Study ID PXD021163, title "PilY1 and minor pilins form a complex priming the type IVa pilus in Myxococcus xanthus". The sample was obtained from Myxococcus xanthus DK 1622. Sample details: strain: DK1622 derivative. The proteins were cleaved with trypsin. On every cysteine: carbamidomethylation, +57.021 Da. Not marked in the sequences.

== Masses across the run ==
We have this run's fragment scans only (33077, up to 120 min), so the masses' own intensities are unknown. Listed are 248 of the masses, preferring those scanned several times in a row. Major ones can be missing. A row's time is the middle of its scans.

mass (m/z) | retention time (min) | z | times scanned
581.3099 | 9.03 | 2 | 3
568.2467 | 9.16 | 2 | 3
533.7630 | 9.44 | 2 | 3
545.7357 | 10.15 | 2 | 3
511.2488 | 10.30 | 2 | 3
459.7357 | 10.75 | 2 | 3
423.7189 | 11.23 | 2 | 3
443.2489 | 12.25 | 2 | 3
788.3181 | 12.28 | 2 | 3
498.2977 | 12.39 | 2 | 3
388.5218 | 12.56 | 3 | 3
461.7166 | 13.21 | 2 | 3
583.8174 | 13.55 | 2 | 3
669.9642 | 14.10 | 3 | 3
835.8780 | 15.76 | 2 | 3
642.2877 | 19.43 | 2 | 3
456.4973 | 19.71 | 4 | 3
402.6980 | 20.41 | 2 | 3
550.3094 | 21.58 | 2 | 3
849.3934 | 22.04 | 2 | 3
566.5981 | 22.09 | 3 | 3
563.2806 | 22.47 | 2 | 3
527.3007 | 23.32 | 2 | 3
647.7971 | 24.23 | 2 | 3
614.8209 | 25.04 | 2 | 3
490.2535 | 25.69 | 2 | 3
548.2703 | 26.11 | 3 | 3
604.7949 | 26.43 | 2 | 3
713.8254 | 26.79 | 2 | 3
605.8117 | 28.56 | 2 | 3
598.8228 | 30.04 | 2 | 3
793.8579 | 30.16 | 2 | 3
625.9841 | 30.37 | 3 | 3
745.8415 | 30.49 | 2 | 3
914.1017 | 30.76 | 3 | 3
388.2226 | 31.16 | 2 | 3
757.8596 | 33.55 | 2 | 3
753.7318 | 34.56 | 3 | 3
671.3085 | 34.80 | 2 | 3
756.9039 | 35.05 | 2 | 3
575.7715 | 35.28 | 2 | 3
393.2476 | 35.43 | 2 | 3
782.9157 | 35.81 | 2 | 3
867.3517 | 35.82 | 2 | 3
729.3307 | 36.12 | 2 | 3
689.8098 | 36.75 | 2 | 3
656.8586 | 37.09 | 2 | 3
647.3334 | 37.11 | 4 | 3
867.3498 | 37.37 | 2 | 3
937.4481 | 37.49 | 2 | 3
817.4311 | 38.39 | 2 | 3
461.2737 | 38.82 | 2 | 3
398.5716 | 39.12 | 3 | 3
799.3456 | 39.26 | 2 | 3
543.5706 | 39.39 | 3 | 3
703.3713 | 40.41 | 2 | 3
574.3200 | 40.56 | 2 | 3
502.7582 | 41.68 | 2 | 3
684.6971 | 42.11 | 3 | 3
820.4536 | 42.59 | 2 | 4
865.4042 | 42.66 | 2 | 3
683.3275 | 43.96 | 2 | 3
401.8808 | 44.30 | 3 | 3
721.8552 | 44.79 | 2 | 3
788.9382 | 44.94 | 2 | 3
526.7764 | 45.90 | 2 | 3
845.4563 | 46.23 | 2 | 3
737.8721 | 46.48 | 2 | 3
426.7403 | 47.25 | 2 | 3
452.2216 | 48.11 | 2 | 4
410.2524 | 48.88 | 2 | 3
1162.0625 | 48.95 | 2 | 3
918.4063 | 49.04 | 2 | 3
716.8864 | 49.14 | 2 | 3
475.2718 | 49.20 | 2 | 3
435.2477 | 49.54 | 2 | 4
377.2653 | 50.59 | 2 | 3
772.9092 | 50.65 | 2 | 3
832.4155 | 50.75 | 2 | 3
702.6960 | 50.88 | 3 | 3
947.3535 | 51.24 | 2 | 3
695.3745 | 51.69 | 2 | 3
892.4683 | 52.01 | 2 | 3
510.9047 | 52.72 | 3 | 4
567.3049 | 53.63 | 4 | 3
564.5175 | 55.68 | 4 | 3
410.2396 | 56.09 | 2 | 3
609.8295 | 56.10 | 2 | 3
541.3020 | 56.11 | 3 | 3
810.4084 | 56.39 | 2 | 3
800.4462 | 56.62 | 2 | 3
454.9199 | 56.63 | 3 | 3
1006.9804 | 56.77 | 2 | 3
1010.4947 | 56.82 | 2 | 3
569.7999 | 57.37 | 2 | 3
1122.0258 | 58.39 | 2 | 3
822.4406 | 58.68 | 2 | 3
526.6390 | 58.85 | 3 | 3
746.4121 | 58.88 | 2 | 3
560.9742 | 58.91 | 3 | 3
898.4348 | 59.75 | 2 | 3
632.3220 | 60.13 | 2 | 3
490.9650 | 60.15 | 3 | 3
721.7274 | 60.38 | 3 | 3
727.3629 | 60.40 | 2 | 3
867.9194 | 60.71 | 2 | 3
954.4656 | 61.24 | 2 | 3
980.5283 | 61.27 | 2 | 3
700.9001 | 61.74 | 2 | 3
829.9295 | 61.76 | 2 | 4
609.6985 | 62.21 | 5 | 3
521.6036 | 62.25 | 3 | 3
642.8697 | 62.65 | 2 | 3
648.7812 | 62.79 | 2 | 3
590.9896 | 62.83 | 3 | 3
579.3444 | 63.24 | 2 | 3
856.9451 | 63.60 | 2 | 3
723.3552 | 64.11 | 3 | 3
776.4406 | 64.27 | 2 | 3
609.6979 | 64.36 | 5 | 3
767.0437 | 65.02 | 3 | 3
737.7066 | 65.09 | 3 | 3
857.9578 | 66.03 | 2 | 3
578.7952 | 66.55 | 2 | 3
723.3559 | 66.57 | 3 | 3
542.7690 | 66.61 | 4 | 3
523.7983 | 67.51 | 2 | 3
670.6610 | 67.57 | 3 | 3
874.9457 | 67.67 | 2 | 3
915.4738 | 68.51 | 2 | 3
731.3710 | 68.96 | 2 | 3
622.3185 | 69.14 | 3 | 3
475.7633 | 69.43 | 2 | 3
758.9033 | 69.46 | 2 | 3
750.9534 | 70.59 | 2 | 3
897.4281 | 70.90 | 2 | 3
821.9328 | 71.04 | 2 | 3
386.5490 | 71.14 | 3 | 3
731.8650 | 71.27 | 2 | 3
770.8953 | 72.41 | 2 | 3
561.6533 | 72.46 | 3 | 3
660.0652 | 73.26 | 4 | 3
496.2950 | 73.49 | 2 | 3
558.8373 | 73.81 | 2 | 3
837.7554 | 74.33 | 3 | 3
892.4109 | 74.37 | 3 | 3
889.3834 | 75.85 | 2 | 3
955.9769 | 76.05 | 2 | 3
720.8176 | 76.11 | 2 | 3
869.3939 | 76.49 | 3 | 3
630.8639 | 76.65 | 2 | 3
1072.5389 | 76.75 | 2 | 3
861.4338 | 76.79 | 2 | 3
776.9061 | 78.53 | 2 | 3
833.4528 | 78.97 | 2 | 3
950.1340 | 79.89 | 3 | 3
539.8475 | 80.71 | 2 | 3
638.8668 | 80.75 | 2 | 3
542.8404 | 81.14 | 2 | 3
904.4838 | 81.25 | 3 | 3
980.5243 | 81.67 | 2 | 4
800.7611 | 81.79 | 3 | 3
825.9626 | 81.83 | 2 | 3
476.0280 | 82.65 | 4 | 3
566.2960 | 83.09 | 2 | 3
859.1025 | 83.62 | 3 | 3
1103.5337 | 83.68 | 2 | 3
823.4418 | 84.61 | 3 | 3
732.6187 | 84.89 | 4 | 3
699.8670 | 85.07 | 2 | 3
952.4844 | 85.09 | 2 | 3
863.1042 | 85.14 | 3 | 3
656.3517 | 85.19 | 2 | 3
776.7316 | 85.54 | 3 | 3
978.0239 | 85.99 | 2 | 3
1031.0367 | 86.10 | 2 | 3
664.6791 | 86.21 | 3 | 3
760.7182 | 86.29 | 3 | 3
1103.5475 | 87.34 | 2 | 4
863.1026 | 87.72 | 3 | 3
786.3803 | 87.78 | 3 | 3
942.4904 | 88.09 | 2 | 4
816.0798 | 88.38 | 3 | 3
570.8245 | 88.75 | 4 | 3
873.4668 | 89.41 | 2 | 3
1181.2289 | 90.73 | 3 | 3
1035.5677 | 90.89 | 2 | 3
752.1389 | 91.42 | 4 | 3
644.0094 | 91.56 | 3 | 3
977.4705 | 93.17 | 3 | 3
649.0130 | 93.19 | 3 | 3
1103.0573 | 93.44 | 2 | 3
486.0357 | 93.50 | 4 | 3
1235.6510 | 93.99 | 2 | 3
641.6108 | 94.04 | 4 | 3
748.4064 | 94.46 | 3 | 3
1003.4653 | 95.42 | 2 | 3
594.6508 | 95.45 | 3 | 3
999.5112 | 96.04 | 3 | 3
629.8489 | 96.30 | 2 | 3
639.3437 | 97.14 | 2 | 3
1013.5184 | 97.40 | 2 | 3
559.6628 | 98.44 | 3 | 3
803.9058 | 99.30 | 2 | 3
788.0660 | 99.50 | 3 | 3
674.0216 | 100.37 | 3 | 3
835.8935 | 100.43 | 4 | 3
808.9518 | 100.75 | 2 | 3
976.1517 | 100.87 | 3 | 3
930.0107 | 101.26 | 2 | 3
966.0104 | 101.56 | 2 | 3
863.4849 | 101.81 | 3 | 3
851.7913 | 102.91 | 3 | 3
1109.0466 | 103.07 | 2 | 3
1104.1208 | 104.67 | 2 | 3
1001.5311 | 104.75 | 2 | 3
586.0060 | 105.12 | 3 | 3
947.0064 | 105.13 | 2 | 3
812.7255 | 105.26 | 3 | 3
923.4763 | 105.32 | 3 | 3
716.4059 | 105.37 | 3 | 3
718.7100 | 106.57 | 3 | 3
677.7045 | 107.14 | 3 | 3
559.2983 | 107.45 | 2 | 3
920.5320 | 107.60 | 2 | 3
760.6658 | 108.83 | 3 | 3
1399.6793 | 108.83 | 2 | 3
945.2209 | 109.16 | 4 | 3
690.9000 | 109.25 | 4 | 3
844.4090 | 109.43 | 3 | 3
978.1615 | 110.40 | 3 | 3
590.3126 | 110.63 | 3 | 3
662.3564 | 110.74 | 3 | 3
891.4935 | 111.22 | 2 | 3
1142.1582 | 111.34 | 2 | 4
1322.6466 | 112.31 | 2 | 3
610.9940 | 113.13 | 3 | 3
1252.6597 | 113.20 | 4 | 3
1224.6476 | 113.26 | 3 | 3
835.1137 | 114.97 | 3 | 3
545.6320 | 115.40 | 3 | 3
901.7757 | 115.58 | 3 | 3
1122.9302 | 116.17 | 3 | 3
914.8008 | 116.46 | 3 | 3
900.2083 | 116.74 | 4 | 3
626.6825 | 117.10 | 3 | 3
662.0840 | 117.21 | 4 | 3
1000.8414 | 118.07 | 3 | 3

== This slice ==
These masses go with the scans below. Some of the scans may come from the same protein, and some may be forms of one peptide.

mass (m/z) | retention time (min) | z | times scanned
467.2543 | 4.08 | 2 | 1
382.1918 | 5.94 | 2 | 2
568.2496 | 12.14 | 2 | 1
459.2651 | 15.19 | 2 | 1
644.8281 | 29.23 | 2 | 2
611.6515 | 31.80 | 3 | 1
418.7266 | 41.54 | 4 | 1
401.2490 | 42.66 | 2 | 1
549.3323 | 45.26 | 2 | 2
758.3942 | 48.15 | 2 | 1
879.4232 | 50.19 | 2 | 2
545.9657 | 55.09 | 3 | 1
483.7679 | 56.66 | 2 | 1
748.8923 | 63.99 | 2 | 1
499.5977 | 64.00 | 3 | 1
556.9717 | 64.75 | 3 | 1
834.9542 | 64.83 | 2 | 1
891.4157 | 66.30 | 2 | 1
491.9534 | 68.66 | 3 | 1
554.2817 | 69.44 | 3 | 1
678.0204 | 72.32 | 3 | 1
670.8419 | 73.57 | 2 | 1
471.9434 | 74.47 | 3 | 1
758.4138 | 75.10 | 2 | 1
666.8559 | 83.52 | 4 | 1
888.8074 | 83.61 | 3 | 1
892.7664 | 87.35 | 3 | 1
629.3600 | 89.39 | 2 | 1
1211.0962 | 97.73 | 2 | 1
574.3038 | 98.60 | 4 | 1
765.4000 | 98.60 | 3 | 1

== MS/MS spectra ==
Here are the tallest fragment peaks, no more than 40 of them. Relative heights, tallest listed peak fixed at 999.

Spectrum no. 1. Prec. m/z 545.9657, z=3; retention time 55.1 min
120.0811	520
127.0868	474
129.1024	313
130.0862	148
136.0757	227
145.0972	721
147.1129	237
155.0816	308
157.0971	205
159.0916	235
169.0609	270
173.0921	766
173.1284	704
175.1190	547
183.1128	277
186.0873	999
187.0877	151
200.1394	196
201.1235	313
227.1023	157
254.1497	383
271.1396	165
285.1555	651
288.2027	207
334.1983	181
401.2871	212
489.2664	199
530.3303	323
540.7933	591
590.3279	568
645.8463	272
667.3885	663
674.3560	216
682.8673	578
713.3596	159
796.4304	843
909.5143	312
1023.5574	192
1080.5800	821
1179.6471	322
Best candidate: ATVGQVGNIEHEIIR, probability 99%
Ion assignments: 175.12 is y1, 288.20 is y2, 401.29 is y3, 530.33 is y4, 667.39 is y5, 334.20 is y5++, 796.43 is y6, 909.51 is y7, 1023.56 is y8, 1080.58 is y9, 540.79 is y9++, 1179.65 is y10, 590.33 is y10++, 682.87 is y12++, 173.09 is b2, 645.85 is y11-NH3++, 674.36 is y12-NH3++, 155.08 is b2-H2O, 254.15 is b3-H2O, 145.10 is a2, 129.10 is internal VG-CO, 157.10 is internal VG, 173.13 is internal TV-CO, 183.11 is internal TV-H2O, 186.09 is internal GQ, 201.12 is internal TV, 271.14 is internal VGN, 285.16 is internal VGQ

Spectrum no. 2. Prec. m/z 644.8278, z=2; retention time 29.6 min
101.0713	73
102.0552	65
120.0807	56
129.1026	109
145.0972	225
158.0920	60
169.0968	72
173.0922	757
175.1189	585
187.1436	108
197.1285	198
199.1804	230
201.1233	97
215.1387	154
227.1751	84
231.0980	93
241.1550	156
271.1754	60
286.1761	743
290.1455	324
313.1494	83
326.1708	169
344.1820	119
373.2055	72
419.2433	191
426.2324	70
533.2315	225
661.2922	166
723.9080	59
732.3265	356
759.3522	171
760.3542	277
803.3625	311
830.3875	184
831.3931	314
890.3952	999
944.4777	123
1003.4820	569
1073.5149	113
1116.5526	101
Best candidate: TAIISAAQGADDR, probability 99%
Ion assignments: 175.12 is y1, 290.15 is y2, 533.23 is y5, 661.29 is y6, 732.33 is y7, 803.36 is y8, 890.40 is y9, 1003.48 is y10, 173.09 is b2, 286.18 is b3, 158.09 is y1-NH3, 145.10 is a2, 199.18 is internal II-CO, 201.12 is internal IS, 227.18 is internal II, 101.07 is immonium Q

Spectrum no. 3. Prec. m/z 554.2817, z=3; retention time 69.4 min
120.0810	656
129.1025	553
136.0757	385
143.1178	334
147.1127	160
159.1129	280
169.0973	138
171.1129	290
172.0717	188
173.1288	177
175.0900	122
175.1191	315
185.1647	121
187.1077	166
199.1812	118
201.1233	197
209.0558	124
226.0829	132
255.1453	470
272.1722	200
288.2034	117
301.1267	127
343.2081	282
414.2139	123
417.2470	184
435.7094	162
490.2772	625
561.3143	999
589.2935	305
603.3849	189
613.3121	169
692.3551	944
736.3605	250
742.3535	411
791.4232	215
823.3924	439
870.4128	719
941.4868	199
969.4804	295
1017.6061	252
Best candidate: MDRPIEQVMAFAPR, probability 99%
Ion assignments: 175.12 is y1, 272.17 is y2, 343.21 is y3, 490.28 is y4, 561.31 is y5, 692.36 is y6, 791.42 is y7, 613.31 is b5, 742.35 is b6, 870.41 is b7, 435.71 is b7++, 969.48 is b8, 255.15 is y2-NH3, 941.49 is a8, 169.10 is internal AP, 120.08 is immonium F
Probable co-eluting peptide: GLLSFGDEIR, charge 2, m/z 553.80; its peaks: 171.11 is b2, 288.20 is y2, 417.25 is y3, 589.29 is y5, 736.36 is y6, 823.39 is y7

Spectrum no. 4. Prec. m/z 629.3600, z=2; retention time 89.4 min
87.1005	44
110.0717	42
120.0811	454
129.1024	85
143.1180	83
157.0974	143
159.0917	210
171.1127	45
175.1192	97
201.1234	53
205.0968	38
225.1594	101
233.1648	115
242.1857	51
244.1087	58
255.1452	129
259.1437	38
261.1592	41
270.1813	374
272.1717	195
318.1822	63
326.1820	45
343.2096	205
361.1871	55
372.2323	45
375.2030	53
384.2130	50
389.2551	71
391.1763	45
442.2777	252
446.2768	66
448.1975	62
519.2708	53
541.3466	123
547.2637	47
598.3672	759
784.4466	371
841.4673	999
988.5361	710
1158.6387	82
Best candidate: VGIFGWGVVAPR, probability 99%
Ion assignments: 175.12 is y1, 272.17 is y2, 343.21 is y3, 442.28 is y4, 541.35 is y5, 598.37 is y6, 784.45 is y7, 841.47 is y8, 988.54 is y9, 1158.64 is y11, 157.10 is b2, 270.18 is b3, 255.15 is y2-NH3, 326.18 is y3-NH3, 384.21 is y7-NH3++, 129.10 is a2, 242.19 is a3, 143.12 is internal GI-CO, 171.11 is internal GI, 205.10 is internal FG, 233.16 is internal IF-CO, 244.11 is internal GW, 261.16 is internal IF, 318.18 is internal GIF, 375.20 is internal GIFG, 391.18 is internal FGW, 448.20 is internal FGWG, 120.08 is immonium F, 159.09 is immonium W

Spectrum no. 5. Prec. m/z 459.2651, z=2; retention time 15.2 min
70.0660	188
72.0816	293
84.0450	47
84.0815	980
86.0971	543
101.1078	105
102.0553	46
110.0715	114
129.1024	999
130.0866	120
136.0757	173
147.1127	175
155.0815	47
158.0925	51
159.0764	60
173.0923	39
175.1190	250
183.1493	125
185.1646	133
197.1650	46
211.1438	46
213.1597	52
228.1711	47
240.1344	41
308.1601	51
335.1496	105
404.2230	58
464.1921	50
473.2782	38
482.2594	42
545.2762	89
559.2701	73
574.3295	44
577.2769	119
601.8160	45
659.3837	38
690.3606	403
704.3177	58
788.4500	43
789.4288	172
Best candidate: KVLIECR, probability 99%
Ion assignments: 175.12 is y1, 335.15 is y2, 464.19 is y3, 577.28 is y4, 690.36 is y5, 789.43 is y6, 228.17 is b2, 158.09 is y1-NH3, 559.27 is y4-H2O, 211.14 is b2-NH3, 101.11 is a1, 72.08 is immonium V, 84.05 is immonium E-H2O, 84.08 is immonium K-NH3, 86.10 is immonium L/I, 102.06 is immonium E

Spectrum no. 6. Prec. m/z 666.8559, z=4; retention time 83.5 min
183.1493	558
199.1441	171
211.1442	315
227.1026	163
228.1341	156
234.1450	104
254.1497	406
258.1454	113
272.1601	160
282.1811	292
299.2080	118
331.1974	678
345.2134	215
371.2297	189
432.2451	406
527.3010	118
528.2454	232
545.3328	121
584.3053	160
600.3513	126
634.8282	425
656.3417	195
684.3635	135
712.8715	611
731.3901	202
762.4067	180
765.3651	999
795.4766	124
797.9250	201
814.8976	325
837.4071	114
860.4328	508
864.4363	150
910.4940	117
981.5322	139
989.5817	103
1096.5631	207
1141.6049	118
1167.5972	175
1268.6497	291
Best candidate: GFKPLGMEPIAVGVTADADHIITPSK, probability 99%
Ion assignments: 234.15 is y2, 331.20 is y3, 432.25 is y4, 545.33 is y5, 795.48 is y7, 910.49 is y8, 981.53 is y9, 1096.56 is y10, 1167.60 is y11, 584.31 is y11++, 1268.65 is y12, 634.83 is y12++, 684.36 is y13++, 712.87 is y14++, 762.41 is y15++, 797.93 is y16++, 600.35 is b6, 731.39 is b7, 860.43 is b8, 1141.60 is b11, 183.15 is internal PL-CO, 211.14 is internal PL, 227.10 is internal EP, 228.13 is internal AVG, 254.15 is internal VTA-H2O, 258.15 is internal GVT, 272.16 is internal VTA, 282.18 is internal PIA, 528.25 is internal PLGME

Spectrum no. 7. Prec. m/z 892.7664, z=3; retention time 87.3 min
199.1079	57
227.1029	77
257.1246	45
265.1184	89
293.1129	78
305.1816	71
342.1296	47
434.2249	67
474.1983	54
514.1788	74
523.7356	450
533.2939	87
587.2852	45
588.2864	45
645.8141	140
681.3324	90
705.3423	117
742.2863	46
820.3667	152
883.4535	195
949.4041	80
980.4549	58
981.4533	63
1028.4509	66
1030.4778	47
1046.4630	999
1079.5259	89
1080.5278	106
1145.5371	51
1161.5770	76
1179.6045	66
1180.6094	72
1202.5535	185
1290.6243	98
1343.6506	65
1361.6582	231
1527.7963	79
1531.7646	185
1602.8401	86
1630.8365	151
Best candidate: EYLDELREIEAIGVPEDGDVESAK, probability 99%
Ion assignments: 305.18 is y3, 434.22 is y4, 533.29 is y5, 705.34 is y7, 820.37 is y8, 949.40 is y9, 1046.46 is y10, 523.74 is y10++, 1145.54 is y11, 1202.55 is y12, 293.11 is b2, 1161.58 is b9, 1290.62 is b10, 645.81 is b10++, 1361.66 is b11, 681.33 is b11++, 1531.76 is b13, 1630.84 is b14, 1028.45 is y10-H2O, 1030.48 is b8-H2O, 1343.65 is b11-H2O, 265.12 is a2, 1602.84 is a14, 199.11 is internal PE-CO, 227.10 is internal PE, 342.13 is internal PED, 514.18 is internal PEDGD

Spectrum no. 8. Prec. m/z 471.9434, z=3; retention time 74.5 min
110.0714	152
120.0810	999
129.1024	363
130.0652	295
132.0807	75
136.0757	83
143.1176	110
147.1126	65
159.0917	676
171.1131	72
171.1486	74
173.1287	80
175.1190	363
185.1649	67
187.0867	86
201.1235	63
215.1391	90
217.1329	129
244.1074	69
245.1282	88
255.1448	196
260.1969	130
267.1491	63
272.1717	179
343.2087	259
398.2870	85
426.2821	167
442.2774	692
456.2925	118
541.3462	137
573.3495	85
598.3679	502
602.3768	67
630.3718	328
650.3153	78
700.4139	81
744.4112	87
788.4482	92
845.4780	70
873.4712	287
Relative to scan 4, this peptide measures about 156.10 Da heavier. The peaks in common include that scan's y1, y2, y3, y4, y5 and y6. Moved by the same mass: that scan's b3 to 426.28 (b4 here).
Best candidate: RVGIFGWGVVAPR, probability 99%
Ion assignments: 175.12 is y1, 272.17 is y2, 343.21 is y3, 442.28 is y4, 541.35 is y5, 598.37 is y6, 426.28 is b4, 573.35 is b5, 630.37 is b6, 873.47 is b8, 255.14 is y2-NH3, 120.08 is b2-NH3++, 398.29 is a4, 602.38 is a6, 845.48 is a8, 143.12 is internal GI-CO, 171.11 is internal GI, 244.11 is internal GW, 159.09 is immonium W

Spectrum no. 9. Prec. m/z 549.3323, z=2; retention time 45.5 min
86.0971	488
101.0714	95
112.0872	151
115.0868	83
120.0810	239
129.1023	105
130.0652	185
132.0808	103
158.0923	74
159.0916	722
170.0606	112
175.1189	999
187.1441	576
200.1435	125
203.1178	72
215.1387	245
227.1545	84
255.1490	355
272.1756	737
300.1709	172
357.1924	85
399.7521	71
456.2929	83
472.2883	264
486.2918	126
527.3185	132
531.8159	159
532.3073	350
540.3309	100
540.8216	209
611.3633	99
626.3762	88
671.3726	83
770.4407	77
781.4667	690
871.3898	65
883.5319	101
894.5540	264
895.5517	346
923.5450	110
Best candidate: WLGIRPTVR, probability 99%
Ion assignments: 175.12 is y1, 472.29 is y4, 399.75 is y7++, 456.29 is y8++, 300.17 is b2, 357.19 is b3, 626.38 is b5, 923.55 is b8, 158.09 is y1-NH3, 611.36 is y5-NH3, 781.47 is y7-NH3, 894.55 is y8-NH3, 272.18 is a2, 895.55 is a8, 540.33 is p-H2O++, 540.82 is p-NH3++, 86.10 is immonium L/I, 112.09 is immonium R-NH3, 159.09 is immonium W

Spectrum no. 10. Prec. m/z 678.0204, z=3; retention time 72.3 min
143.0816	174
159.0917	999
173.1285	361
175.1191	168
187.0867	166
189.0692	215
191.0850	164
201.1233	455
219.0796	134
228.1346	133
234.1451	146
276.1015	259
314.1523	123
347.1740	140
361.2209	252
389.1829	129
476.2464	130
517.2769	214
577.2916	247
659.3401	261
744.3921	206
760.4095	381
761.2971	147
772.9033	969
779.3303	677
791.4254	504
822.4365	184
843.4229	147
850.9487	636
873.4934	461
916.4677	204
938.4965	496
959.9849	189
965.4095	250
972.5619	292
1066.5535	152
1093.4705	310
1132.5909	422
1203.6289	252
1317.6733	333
Best candidate: LSMGVGGINACVISRPWSK, probability 99%
Ion assignments: 234.15 is y2, 517.28 is y4, 760.41 is y6, 873.49 is y7, 972.56 is y8, 1132.59 is y9, 1203.63 is y10, 1317.67 is y11, 659.34 is y11++, 744.39 is y13++, 772.90 is y14++, 822.44 is y15++, 850.95 is y16++, 916.47 is y17++, 959.98 is y18++, 201.12 is b2, 389.18 is b4, 314.15 is b3-H2O, 173.13 is a2, 189.07 is internal MG, 191.09 is internal SM-CO, 219.08 is internal SM, 228.13 is internal IN, 276.10 is internal SMG, 159.09 is immonium W
Probable co-eluting peptide: RGAYDDTWQFITTDVSR, charge 3, m/z 677.66; its peaks: 175.12 is y1, 361.22 is y3, 476.25 is y4, 577.29 is y5, 779.33 is b7, 791.43 is y7, 938.50 is y8, 965.41 is b8, 1066.55 is y9, 1093.47 is b9

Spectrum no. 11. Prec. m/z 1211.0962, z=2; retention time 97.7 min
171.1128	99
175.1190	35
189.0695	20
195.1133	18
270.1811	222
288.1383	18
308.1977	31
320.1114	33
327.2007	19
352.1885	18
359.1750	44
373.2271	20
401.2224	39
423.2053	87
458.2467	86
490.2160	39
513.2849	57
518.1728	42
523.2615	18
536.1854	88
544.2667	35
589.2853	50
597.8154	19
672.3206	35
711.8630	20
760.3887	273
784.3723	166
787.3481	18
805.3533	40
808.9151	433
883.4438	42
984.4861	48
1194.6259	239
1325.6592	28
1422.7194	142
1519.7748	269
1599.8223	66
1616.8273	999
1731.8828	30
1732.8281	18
Best candidate: AVVMGMTDPPPMPLTVGGFYNAR, probability 99%
Ion assignments: 175.12 is y1, 523.26 is y4, 784.37 is y7, 883.44 is y8, 984.49 is y9, 1194.63 is y11, 597.82 is y11++, 1325.66 is y12, 1422.72 is y13, 711.86 is y13++, 1519.77 is y14, 760.39 is y14++, 1616.83 is y15, 808.92 is y15++, 171.11 is b2, 270.18 is b3, 401.22 is b4, 458.25 is b5, 589.29 is b6, 805.35 is b8, 672.32 is b7-H2O, 787.35 is b8-H2O, 373.23 is a4, 189.07 is internal MG, 195.11 is internal PP, 288.14 is internal VMG, 320.11 is internal MGM, 423.21 is internal PPPM

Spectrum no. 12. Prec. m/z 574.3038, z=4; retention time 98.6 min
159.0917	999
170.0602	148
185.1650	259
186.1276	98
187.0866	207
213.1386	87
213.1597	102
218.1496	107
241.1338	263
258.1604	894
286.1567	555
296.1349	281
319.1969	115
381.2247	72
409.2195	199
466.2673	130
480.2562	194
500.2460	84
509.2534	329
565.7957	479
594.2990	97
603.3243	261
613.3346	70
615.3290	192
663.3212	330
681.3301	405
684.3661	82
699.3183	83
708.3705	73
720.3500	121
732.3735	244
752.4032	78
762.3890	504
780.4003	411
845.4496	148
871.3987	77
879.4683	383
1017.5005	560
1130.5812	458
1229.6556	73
Best candidate: GTHIAGGSVVWVLGDLEHFTAK, probability 99%
Ion assignments: 218.15 is y2, 319.20 is y3, 466.27 is y4, 603.32 is y5, 732.37 is y6, 845.45 is y7, 1017.50 is y9, 509.25 is y9++, 1130.58 is y10, 565.80 is y10++, 1229.66 is y11, 615.33 is y11++, 708.37 is y12++, 296.13 is b3, 409.22 is b4, 480.26 is b5, 594.30 is b7, 681.33 is b8, 780.40 is b9, 879.47 is b10, 500.25 is y9-H2O++, 663.32 is b8-H2O, 762.39 is b9-H2O, 381.22 is a4, 752.40 is a9, 185.17 is internal VL-CO, 213.16 is internal VL, 258.16 is internal VW-CO, 286.16 is internal VW, 159.09 is immonium W

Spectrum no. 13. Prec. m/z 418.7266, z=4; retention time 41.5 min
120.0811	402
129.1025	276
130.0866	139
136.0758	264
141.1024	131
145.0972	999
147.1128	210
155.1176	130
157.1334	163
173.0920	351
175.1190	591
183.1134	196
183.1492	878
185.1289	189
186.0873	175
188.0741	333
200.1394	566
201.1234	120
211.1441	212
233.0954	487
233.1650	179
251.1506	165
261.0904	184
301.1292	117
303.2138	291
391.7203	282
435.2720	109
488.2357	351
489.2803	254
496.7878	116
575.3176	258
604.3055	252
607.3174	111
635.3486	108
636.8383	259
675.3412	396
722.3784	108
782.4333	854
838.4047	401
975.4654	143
Best candidate: TANIALLHYADGEKR, probability 99%
Ion assignments: 175.12 is y1, 303.21 is y2, 489.28 is y4, 604.31 is y5, 675.34 is y6, 838.40 is y7, 975.47 is y8, 488.24 is y8++, 636.84 is y11++, 173.09 is b2, 145.10 is a2, 435.27 is internal ALLH, 136.08 is immonium Y

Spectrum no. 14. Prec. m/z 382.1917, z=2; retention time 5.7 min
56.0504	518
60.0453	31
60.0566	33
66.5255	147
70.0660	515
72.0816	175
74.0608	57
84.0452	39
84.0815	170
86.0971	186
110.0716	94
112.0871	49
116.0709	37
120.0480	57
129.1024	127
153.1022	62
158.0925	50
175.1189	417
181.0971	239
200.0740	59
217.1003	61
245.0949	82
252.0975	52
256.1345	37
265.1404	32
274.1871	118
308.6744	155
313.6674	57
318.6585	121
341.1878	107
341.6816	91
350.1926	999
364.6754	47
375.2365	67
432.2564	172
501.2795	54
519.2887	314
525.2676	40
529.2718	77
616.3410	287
Best candidate: M(ox)PSGTVR, probability 99%
Ion assignments: 175.12 is y1, 274.19 is y2, 375.24 is y3, 432.26 is y4, 519.29 is y5, 616.34 is y6, 308.67 is y6++, 245.09 is b2, 158.09 is y1-NH3, 501.28 is y5-H2O, 181.10 is b2-CH4SO, 525.27 is b6-CH4SO, 120.05 is a1, 217.10 is a2, 350.19 is p-CH4SO++, 60.05 is immonium S, 70.07 is immonium P, 72.08 is immonium V, 74.06 is immonium T, 112.09 is immonium R-NH3

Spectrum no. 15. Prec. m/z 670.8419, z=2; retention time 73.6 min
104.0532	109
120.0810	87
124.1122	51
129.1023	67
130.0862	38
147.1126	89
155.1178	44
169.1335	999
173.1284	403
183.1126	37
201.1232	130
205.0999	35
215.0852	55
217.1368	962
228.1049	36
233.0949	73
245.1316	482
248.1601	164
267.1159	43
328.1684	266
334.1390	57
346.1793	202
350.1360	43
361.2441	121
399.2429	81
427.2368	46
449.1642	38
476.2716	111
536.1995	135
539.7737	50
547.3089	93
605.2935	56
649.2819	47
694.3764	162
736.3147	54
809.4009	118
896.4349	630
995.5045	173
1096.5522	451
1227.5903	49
Best candidate: LMTVSDFADITK, probability 99%
Ion assignments: 147.11 is y1, 248.16 is y2, 361.24 is y3, 476.27 is y4, 547.31 is y5, 694.38 is y6, 809.40 is y7, 896.43 is y8, 995.50 is y9, 1096.55 is y10, 1227.59 is y11, 245.13 is b2, 346.18 is b3, 129.10 is y1-H2O, 130.09 is y1-NH3, 539.77 is y10-H2O++, 605.29 is y11-H2O++, 328.17 is b3-H2O, 427.24 is b4-H2O, 217.14 is a2, 173.13 is internal TV-CO, 183.11 is internal TV-H2O, 201.12 is internal TV, 205.10 is internal MT-CO, 215.09 is internal MT-H2O, 233.09 is internal MT, 334.14 is internal DFA, 350.14 is internal SDF, 449.16 is internal DFAD, 104.05 is immonium M, 120.08 is immonium F

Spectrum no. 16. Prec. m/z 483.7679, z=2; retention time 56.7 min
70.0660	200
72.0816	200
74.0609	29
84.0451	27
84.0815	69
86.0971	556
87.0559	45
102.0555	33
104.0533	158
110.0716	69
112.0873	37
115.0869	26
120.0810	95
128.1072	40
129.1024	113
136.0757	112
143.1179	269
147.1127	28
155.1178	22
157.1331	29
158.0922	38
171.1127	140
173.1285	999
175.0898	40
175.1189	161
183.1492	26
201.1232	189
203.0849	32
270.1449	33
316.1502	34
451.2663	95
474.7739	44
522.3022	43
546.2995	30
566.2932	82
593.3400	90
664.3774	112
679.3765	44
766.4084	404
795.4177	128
Best candidate: SISLDLYR, probability 99%
Ion assignments: 175.12 is y1, 451.27 is y3, 566.29 is y4, 679.38 is y5, 766.41 is y6, 201.12 is b2, 158.09 is y1-NH3, 270.14 is b3-H2O, 173.13 is a2, 316.15 is internal SLD, 86.10 is immonium L/I, 112.09 is immonium R-NH3, 136.08 is immonium Y

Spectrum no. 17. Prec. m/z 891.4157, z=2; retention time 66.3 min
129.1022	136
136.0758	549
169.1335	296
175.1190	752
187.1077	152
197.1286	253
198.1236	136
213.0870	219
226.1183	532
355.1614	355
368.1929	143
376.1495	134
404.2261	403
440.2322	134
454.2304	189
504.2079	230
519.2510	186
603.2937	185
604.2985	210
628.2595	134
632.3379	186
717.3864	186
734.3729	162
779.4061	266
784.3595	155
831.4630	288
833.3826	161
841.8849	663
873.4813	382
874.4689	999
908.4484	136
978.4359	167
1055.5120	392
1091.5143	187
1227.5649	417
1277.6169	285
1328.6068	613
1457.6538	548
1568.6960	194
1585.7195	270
Best candidate: VPQETGDFEFLDQTR, probability 90%
Ion assignments: 175.12 is y1, 404.23 is y3, 519.25 is y4, 632.34 is y5, 779.41 is y6, 908.45 is y7, 1055.51 is y8, 1227.56 is y10, 1328.61 is y11, 1457.65 is y12, 1585.72 is y13, 841.88 is y14++, 197.13 is b2, 454.23 is b4, 1568.70 is y13-NH3, 784.36 is y13-H2O++, 169.13 is a2, 198.12 is internal PQ-CO, 226.12 is internal PQ, 355.16 is internal PQE, 628.26 is internal PQETGD

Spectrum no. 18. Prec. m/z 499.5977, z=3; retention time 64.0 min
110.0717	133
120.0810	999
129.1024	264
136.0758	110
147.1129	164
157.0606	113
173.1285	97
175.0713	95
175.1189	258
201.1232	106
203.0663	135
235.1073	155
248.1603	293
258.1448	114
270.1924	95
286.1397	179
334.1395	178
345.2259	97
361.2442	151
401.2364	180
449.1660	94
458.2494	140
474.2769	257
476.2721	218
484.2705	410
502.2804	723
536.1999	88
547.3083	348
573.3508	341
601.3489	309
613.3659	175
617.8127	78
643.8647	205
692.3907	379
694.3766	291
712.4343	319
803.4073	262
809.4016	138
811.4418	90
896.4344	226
Against scan 15, the neutral mass is about 156.10 Da heavier. Shared peaks include scan 15's y1, y2, y3, y4, y5, y6, y7 and y8. Shifted by that mass: that scan's b2 to 401.24 (b3 here), b3 to 502.28 (b4 here).
Best candidate: RLMTVSDFADITK, probability 99%
Ion assignments: 147.11 is y1, 248.16 is y2, 361.24 is y3, 476.27 is y4, 547.31 is y5, 694.38 is y6, 809.40 is y7, 896.43 is y8, 270.19 is b2, 401.24 is b3, 502.28 is b4, 601.35 is b5, 803.41 is b7, 129.10 is y1-H2O, 484.27 is b4-H2O, 573.35 is a5, 173.13 is internal TV-CO, 175.07 is internal SD-CO, 201.12 is internal TV, 203.07 is internal SD, 334.14 is internal DFA, 449.17 is internal DFAD, 120.08 is immonium F

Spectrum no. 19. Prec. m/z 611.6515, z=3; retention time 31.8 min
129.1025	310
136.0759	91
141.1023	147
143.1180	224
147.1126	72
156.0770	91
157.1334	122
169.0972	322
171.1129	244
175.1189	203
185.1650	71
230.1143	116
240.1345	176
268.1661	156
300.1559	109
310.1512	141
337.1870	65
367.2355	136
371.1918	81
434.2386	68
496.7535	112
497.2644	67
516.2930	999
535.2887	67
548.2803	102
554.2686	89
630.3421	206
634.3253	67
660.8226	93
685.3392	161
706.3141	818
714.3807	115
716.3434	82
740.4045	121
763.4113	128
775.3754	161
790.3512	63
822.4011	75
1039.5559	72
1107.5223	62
Best candidate: GLITQNVDGLHHAAGSSR, probability 99%
Ion assignments: 175.12 is y1, 548.28 is y6, 685.34 is y7, 822.40 is y8, 496.75 is y10++, 1107.52 is y11, 554.27 is y11++, 660.82 is y13++, 775.38 is y15++, 171.11 is b2, 714.38 is b14++, 716.34 is y14-NH3++, 367.24 is b4-H2O, 634.33 is b12-H2O++, 143.12 is a2

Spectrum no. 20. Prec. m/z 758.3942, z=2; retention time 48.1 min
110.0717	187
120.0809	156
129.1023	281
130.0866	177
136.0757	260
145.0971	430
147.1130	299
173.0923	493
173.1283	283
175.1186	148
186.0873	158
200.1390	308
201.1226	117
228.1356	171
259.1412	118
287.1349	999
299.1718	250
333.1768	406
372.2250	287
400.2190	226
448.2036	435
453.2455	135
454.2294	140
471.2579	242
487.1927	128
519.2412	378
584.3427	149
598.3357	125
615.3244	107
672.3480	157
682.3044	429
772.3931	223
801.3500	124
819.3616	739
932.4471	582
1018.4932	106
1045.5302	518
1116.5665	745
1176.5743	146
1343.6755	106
Compared with scan 13, the neutral mass is about 156.10 Da lighter. Shared peaks include that scan's b2. Moved by the same mass: that scan's y2 to 147.11 (y1 here), y4 to 333.18 (y3 here), y5 to 448.20 (y4 here), y6 to 519.24 (y5 here), y7 to 682.30 (y6 here).
Best candidate: TANIALLHYADGEK, probability 99%
Ion assignments: 147.11 is y1, 333.18 is y3, 448.20 is y4, 519.24 is y5, 682.30 is y6, 819.36 is y7, 932.45 is y8, 1045.53 is y9, 1116.57 is y10, 615.32 is y11++, 672.35 is y12++, 173.09 is b2, 287.13 is b3, 400.22 is b4, 471.26 is b5, 584.34 is b6, 129.10 is y1-H2O, 130.09 is y1-NH3, 801.35 is y7-H2O, 453.25 is b5-H2O, 454.23 is b5-NH3, 145.10 is a2, 259.14 is a3, 372.23 is a4, 186.09 is internal AN, 200.14 is internal NI-CO, 228.14 is internal NI, 299.17 is internal ANI, 487.19 is internal HYAD, 110.07 is immonium H, 136.08 is immonium Y

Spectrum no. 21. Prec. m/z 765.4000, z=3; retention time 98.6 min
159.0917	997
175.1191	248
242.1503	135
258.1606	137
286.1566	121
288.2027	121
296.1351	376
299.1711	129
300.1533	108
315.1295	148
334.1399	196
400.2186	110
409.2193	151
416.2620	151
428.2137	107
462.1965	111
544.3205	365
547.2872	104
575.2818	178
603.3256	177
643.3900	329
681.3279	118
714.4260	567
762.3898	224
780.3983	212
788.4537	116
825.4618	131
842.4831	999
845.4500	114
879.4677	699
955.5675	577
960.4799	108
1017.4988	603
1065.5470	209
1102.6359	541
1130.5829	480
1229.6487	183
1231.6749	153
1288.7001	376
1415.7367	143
The same neutral mass as scan 12, in a different charge state and at about the same time. Shared peaks include scan 12's b8, b9, b10, y5, y7, y9, y10 and y11.
Best candidate: GTHIAGGSVVWVLGDLEHFTAK, probability 99%
Ion assignments: 603.33 is y5, 845.45 is y7, 960.48 is y8, 1017.50 is y9, 1130.58 is y10, 1229.65 is y11, 1415.74 is y12, 296.14 is b3, 409.22 is b4, 681.33 is b8, 780.40 is b9, 879.47 is b10, 1065.55 is b11, 762.39 is b9-H2O, 242.15 is internal IAG, 258.16 is internal VW-CO, 286.16 is internal VW, 299.17 is internal IAGG, 159.09 is immonium W

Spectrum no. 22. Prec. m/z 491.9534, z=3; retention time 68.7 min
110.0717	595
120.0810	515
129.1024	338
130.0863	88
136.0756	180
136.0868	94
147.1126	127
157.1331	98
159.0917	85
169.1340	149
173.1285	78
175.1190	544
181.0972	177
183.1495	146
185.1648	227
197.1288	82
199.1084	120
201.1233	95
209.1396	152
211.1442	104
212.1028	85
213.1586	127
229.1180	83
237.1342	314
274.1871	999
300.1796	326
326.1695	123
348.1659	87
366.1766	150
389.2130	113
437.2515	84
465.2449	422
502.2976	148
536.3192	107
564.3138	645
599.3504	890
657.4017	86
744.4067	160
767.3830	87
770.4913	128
Best candidate: HVEVVPTLPLDVR, probability 99%
Ion assignments: 175.12 is y1, 274.19 is y2, 389.21 is y3, 502.30 is y4, 599.35 is y5, 300.18 is y5++, 237.13 is b2, 366.18 is b3, 465.24 is b4, 564.31 is b5, 348.17 is b3-H2O, 744.41 is b7-H2O, 209.14 is a2, 437.25 is a4, 536.32 is a5, 169.13 is internal VP-CO, 181.10 is internal PT-H2O, 183.15 is internal LP-CO, 197.13 is internal VP, 199.11 is internal PT, 201.12 is internal VE-CO, 211.14 is internal LP, 229.12 is internal VE, 326.17 is internal PLD, 110.07 is immonium H

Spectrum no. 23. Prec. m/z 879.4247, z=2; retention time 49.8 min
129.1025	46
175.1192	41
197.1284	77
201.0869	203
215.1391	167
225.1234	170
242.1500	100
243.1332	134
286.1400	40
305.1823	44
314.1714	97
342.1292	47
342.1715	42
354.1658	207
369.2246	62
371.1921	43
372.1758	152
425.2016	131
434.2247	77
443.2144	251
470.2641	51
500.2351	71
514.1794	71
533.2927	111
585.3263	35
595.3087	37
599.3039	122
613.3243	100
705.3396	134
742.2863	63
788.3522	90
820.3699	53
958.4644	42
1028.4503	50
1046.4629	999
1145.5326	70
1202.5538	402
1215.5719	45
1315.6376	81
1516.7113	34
Compared with scan 7, this peptide measures about 918.44 Da lighter. The peaks in common include scan 7's y3, y4, y5, y7, y8, y10, y11 and y12. Moved by the same mass: scan 7's b9 to 243.13 (b2 here), b10 to 372.18 (b3 here), b11 to 443.21 (b4 here), b13 to 613.32 (b6 here).
Best candidate: EIEAIGVPEDGDVESAK, probability 99%
Ion assignments: 305.18 is y3, 434.22 is y4, 533.29 is y5, 705.34 is y7, 820.37 is y8, 1046.46 is y10, 1145.53 is y11, 1202.55 is y12, 1315.64 is y13, 243.13 is b2, 372.18 is b3, 443.21 is b4, 613.32 is b6, 129.10 is y1-H2O, 1028.45 is y10-H2O, 225.12 is b2-H2O, 354.17 is b3-H2O, 425.20 is b4-H2O, 595.31 is b6-H2O, 215.14 is a2, 585.33 is a6, 197.13 is internal VP, 201.09 is internal EA, 242.15 is internal AIG, 314.17 is internal IEA, 342.13 is internal PED, 371.19 is internal EAIG, 514.18 is internal PEDGD

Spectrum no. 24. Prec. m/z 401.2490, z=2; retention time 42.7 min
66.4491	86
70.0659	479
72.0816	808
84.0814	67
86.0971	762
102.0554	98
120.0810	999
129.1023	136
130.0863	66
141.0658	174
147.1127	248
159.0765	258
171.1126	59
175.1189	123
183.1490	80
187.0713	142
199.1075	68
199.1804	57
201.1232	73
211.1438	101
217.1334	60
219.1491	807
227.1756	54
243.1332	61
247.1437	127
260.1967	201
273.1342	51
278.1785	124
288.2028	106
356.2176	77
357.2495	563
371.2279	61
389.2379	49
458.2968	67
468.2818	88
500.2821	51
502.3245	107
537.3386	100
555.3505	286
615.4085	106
Best candidate: VFPTPLK, probability 99%
Ion assignments: 147.11 is y1, 260.20 is y2, 357.25 is y3, 458.30 is y4, 555.35 is y5, 278.18 is y5++, 247.14 is b2, 129.10 is y1-H2O, 130.09 is y1-NH3, 537.34 is y5-H2O, 219.15 is a2, 171.11 is internal PT-CO, 183.15 is internal PL-CO, 199.11 is internal PT, 211.14 is internal PL, 70.07 is immonium P, 72.08 is immonium V, 84.08 is immonium K-NH3, 86.10 is immonium L/I, 120.08 is immonium F

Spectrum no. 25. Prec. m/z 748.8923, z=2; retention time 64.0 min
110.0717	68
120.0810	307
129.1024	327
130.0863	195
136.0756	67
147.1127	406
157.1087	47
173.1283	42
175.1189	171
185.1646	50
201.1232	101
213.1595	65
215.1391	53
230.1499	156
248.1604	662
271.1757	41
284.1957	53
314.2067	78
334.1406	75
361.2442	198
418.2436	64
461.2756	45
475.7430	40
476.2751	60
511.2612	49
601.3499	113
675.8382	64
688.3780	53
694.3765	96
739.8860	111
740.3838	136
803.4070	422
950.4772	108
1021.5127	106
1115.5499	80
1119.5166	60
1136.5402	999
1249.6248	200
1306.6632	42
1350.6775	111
Same neutral mass as scan 18, in a different charge state and at about the same time. The peaks in common include that scan's b5, b7, y1, y2, y3, y4 and y6.
Best candidate: RLMTVSDFADITK, probability 99%
Ion assignments: 147.11 is y1, 248.16 is y2, 361.24 is y3, 476.28 is y4, 694.38 is y6, 601.35 is b5, 688.38 is b6, 803.41 is b7, 950.48 is b8, 475.74 is b8++, 1021.51 is b9, 511.26 is b9++, 1136.54 is b10, 1249.62 is b11, 1350.68 is b12, 675.84 is b12++, 129.10 is y1-H2O, 130.09 is y1-NH3, 230.15 is y2-H2O, 1119.52 is b10-NH3, 739.89 is p-H2O++, 740.38 is p-NH3++, 173.13 is internal TV-CO, 201.12 is internal TV, 215.14 is internal IT, 334.14 is internal DFA, 120.08 is immonium F

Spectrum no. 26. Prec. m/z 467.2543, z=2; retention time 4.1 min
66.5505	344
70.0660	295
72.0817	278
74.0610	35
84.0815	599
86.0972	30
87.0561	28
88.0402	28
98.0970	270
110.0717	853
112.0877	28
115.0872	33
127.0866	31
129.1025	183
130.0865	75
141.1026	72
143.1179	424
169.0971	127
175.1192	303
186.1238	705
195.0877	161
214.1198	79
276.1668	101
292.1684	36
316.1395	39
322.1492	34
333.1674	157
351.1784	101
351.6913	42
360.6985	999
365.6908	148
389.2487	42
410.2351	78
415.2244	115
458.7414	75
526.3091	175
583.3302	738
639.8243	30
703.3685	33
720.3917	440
Best candidate: NVHGHITR, probability 99%
Ion assignments: 175.12 is y1, 276.17 is y2, 389.25 is y3, 526.31 is y4, 583.33 is y5, 292.17 is y5++, 720.39 is y6, 360.70 is y6++, 410.24 is y7++, 214.12 is b2, 351.18 is b3, 703.37 is y6-NH3, 351.69 is y6-H2O++, 333.17 is b3-H2O, 87.06 is a1, 186.12 is a2, 458.74 is p-NH3++, 195.09 is internal HG, 72.08 is immonium V, 74.06 is immonium T, 86.10 is immonium L/I, 110.07 is immonium H, 112.09 is immonium R-NH3

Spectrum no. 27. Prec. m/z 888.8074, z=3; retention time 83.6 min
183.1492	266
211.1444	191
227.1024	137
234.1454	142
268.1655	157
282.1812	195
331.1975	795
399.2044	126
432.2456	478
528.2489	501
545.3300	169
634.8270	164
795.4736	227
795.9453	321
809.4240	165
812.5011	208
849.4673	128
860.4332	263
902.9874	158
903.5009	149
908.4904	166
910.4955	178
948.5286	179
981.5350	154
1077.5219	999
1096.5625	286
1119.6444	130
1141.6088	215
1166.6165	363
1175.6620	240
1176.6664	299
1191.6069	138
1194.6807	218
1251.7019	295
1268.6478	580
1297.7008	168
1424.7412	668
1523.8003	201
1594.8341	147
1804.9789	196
The same neutral mass as scan 6, in a different charge state and at about the same time. The peaks in common include scan 6's y4, y5, y7, y8, y9, y10, y12 and y12++.
Best candidate: GFKPLGMEPIAVGVTADADHIITPSK, probability 99%
Ion assignments: 234.15 is y2, 331.20 is y3, 432.25 is y4, 545.33 is y5, 795.47 is y7, 910.50 is y8, 981.54 is y9, 1096.56 is y10, 1268.65 is y12, 634.83 is y12++, 1424.74 is y14, 1523.80 is y15, 1594.83 is y16, 1804.98 is y18, 902.99 is y18++, 1166.62 is y23++, 860.43 is b8, 1141.61 is b11, 1297.70 is b13, 183.15 is internal PL-CO, 211.14 is internal PL, 227.10 is internal EP, 268.17 is internal PLG, 282.18 is internal PIA, 399.20 is internal PLGM, 528.25 is internal PLGME

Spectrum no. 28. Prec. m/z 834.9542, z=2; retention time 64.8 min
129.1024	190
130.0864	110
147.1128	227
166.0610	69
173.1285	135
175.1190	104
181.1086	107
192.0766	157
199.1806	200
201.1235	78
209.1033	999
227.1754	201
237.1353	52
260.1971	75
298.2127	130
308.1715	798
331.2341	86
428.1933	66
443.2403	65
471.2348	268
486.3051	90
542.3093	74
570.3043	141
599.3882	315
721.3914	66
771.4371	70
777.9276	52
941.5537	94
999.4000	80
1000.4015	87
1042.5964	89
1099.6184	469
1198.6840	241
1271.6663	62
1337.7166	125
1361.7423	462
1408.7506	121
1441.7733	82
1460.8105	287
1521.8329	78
Best candidate: AHVYVGTGLGDLPTIR, probability 99%
Ion assignments: 175.12 is y1, 486.31 is y4, 599.39 is y5, 771.44 is y7, 1042.60 is y10, 1099.62 is y11, 1198.68 is y12, 1361.74 is y13, 1460.81 is y14, 209.10 is b2, 308.17 is b3, 471.23 is b4, 570.30 is b5, 181.11 is a2, 443.24 is a4, 542.31 is a5, 237.14 is internal HV

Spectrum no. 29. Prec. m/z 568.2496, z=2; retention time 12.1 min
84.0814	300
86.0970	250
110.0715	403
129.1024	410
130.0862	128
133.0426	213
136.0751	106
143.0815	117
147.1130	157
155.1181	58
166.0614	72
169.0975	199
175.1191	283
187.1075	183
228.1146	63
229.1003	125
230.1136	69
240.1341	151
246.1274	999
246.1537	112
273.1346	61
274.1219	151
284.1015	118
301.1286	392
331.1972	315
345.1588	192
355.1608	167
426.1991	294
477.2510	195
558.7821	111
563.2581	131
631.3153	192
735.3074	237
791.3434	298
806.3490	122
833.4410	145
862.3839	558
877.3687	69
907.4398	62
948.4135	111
Best candidate: CLACGAQEAR, probability 90%
Ion assignments: 175.12 is y1, 246.15 is y2, 631.32 is y6, 791.34 is y7, 862.38 is y8, 274.12 is b2, 345.16 is b3, 133.04 is a1, 246.13 is a2, 86.10 is immonium L/I
Probable co-eluting peptide: VSAAAGDCEVR, charge 2, m/z 567.76; its peaks: 187.11 is b2, 563.26 is y4, 735.31 is y6, 806.35 is y7, 948.41 is y9

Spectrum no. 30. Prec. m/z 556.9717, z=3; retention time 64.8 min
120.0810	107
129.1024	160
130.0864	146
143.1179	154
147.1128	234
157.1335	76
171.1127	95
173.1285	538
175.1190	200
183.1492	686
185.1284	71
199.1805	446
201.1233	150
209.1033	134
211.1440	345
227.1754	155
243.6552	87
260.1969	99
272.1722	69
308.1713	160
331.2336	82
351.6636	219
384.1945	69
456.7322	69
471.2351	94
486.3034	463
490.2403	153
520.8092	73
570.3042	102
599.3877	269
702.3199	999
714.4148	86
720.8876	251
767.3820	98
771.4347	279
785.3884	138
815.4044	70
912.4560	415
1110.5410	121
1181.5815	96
Same neutral mass as scan 28, at another charge and at about the same time. Recurring here: scan 28's b2, b3, b4, b5, y1, y4, y5 and y7.
Best candidate: AHVYVGTGLGDLPTIR, probability 99%
Ion assignments: 175.12 is y1, 486.30 is y4, 243.66 is y4++, 599.39 is y5, 714.41 is y6, 771.43 is y7, 209.10 is b2, 308.17 is b3, 471.24 is b4, 570.30 is b5, 785.39 is b8, 767.38 is b8-H2O, 384.19 is b8-H2O++

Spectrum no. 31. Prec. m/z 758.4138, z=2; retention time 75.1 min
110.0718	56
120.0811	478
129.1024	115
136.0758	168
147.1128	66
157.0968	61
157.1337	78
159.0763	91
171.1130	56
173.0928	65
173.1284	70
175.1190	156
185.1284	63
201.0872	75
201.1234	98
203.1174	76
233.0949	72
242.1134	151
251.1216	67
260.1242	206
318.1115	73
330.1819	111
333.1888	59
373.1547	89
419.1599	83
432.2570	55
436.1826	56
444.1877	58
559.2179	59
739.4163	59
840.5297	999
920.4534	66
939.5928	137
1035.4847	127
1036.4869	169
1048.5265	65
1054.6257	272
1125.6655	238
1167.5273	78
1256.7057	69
Best candidate: SATMADVPVLVVSAR, probability 99%
Ion assignments: 175.12 is y1, 333.19 is y3, 432.26 is y4, 840.53 is y8, 939.59 is y9, 1054.63 is y10, 1125.67 is y11, 1256.71 is y12, 159.08 is b2, 260.12 is b3, 242.11 is b3-H2O, 373.15 is b4-H2O, 444.19 is b5-H2O, 559.22 is b6-H2O, 173.09 is internal AT, 233.09 is internal TM, 318.11 is internal MAD, 419.16 is internal TMAD

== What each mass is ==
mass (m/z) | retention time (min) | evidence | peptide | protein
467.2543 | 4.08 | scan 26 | NVHGHITR | rplB
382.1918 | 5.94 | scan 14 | M(ox)PSGTVR | rplB
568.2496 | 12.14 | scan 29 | CLACGAQEAR | cobB
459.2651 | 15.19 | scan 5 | KVLIECR | rplB
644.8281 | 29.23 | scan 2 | TAIISAAQGADDR | Thiaminase-2/PQQC domain-containing protein (Q1CXK0)
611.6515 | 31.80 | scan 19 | GLITQNVDGLHHAAGSSR | cobB
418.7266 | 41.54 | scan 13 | TANIALLHYADGEKR | rplB
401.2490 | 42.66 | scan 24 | VFPTPLK | Beta-ketoacyl synthase family protein (Q1D018)
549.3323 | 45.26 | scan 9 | WLGIRPTVR | rplB
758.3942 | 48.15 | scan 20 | TANIALLHYADGEK | rplB
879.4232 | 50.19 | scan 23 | EIEAIGVPEDGDVESAK | Beta-ketoacyl synthase family protein (Q1D018)
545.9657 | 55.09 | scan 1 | ATVGQVGNIEHEIIR | rplB
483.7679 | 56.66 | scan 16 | SISLDLYR | Beta-ketoacyl synthase family protein (Q1D018)
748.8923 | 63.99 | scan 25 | RLMTVSDFADITK | rplB
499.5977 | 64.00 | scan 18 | RLMTVSDFADITK | rplB
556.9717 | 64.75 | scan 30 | AHVYVGTGLGDLPTIR | Beta-ketoacyl synthase family protein (Q1D018)
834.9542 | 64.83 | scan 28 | AHVYVGTGLGDLPTIR | Beta-ketoacyl synthase family protein (Q1D018)
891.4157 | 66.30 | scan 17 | VPQETGDFEFLDQTR | MxaA protein (Q1D0M1)
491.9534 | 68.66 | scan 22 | HVEVVPTLPLDVR | MxaA protein (Q1D0M1)
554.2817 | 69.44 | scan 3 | MDRPIEQVMAFAPR | Thiaminase-2/PQQC domain-containing protein (Q1CXK0)
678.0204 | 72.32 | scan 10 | LSMGVGGINACVISRPWSK | Beta-ketoacyl synthase family protein (Q1D018)
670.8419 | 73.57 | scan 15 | LMTVSDFADITK | rplB
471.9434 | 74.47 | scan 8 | RVGIFGWGVVAPR | Beta-ketoacyl synthase family protein (Q1D018)
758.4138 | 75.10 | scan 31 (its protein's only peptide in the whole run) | SATMADVPVLVVSAR | Response regulator (Q1CVP7) (rests on one peptide)
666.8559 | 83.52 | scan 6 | GFKPLGMEPIAVGVTADADHIITPSK | Beta-ketoacyl synthase family protein (Q1D018)
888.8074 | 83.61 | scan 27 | GFKPLGMEPIAVGVTADADHIITPSK | Beta-ketoacyl synthase family protein (Q1D018)
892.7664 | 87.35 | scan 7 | EYLDELREIEAIGVPEDGDVESAK | Beta-ketoacyl synthase family protein (Q1D018)
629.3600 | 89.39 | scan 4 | VGIFGWGVVAPR | Beta-ketoacyl synthase family protein (Q1D018)
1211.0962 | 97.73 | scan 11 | AVVMGMTDPPPMPLTVGGFYNAR | Beta-ketoacyl synthase family protein (Q1D018)
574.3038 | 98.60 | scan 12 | GTHIAGGSVVWVLGDLEHFTAK | Beta-ketoacyl synthase family protein (Q1D018)
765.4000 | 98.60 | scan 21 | GTHIAGGSVVWVLGDLEHFTAK | Beta-ketoacyl synthase family protein (Q1D018)

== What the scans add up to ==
- Scans 1, 5, 9, 13, 14, 15, 18, 20, 25 and 26: 9 peptides of Large ribosomal subunit protein uL2 (rplB, Q1D772). These scans cover residues 14-26, 44-51, 89-103, 177-205 and 214-222 of its 281 residues.
- Scans 2 and 3: 2 peptides of Thiaminase-2/PQQC domain-containing protein (MXAN_6756, Q1CXK0). These scans cover residues 62-75 and 180-192 of its 297 residues.
- Scans 4, 6, 7, 8, 10, 11, 12, 16, 21, 23, 24, 27, 28 and 30: 11 peptides of Beta-ketoacyl synthase family protein (MXAN_5868, Q1D018). These scans cover residues 3-15, 108-131, 194-217, 299-321, 338-385, 467-473 and 504-522 of its 522 residues.
- Scans 17 and 22: 2 peptides of MxaA protein (MXAN_5664, Q1D0M1). These scans cover residues 78-92 and 202-214 of its 336 residues.
- Scans 19 and 29: 2 peptides of NAD-dependent protein deacetylase (cobB, Q1D9X2). These scans cover residues 108-125 and 138-147 of its 287 residues.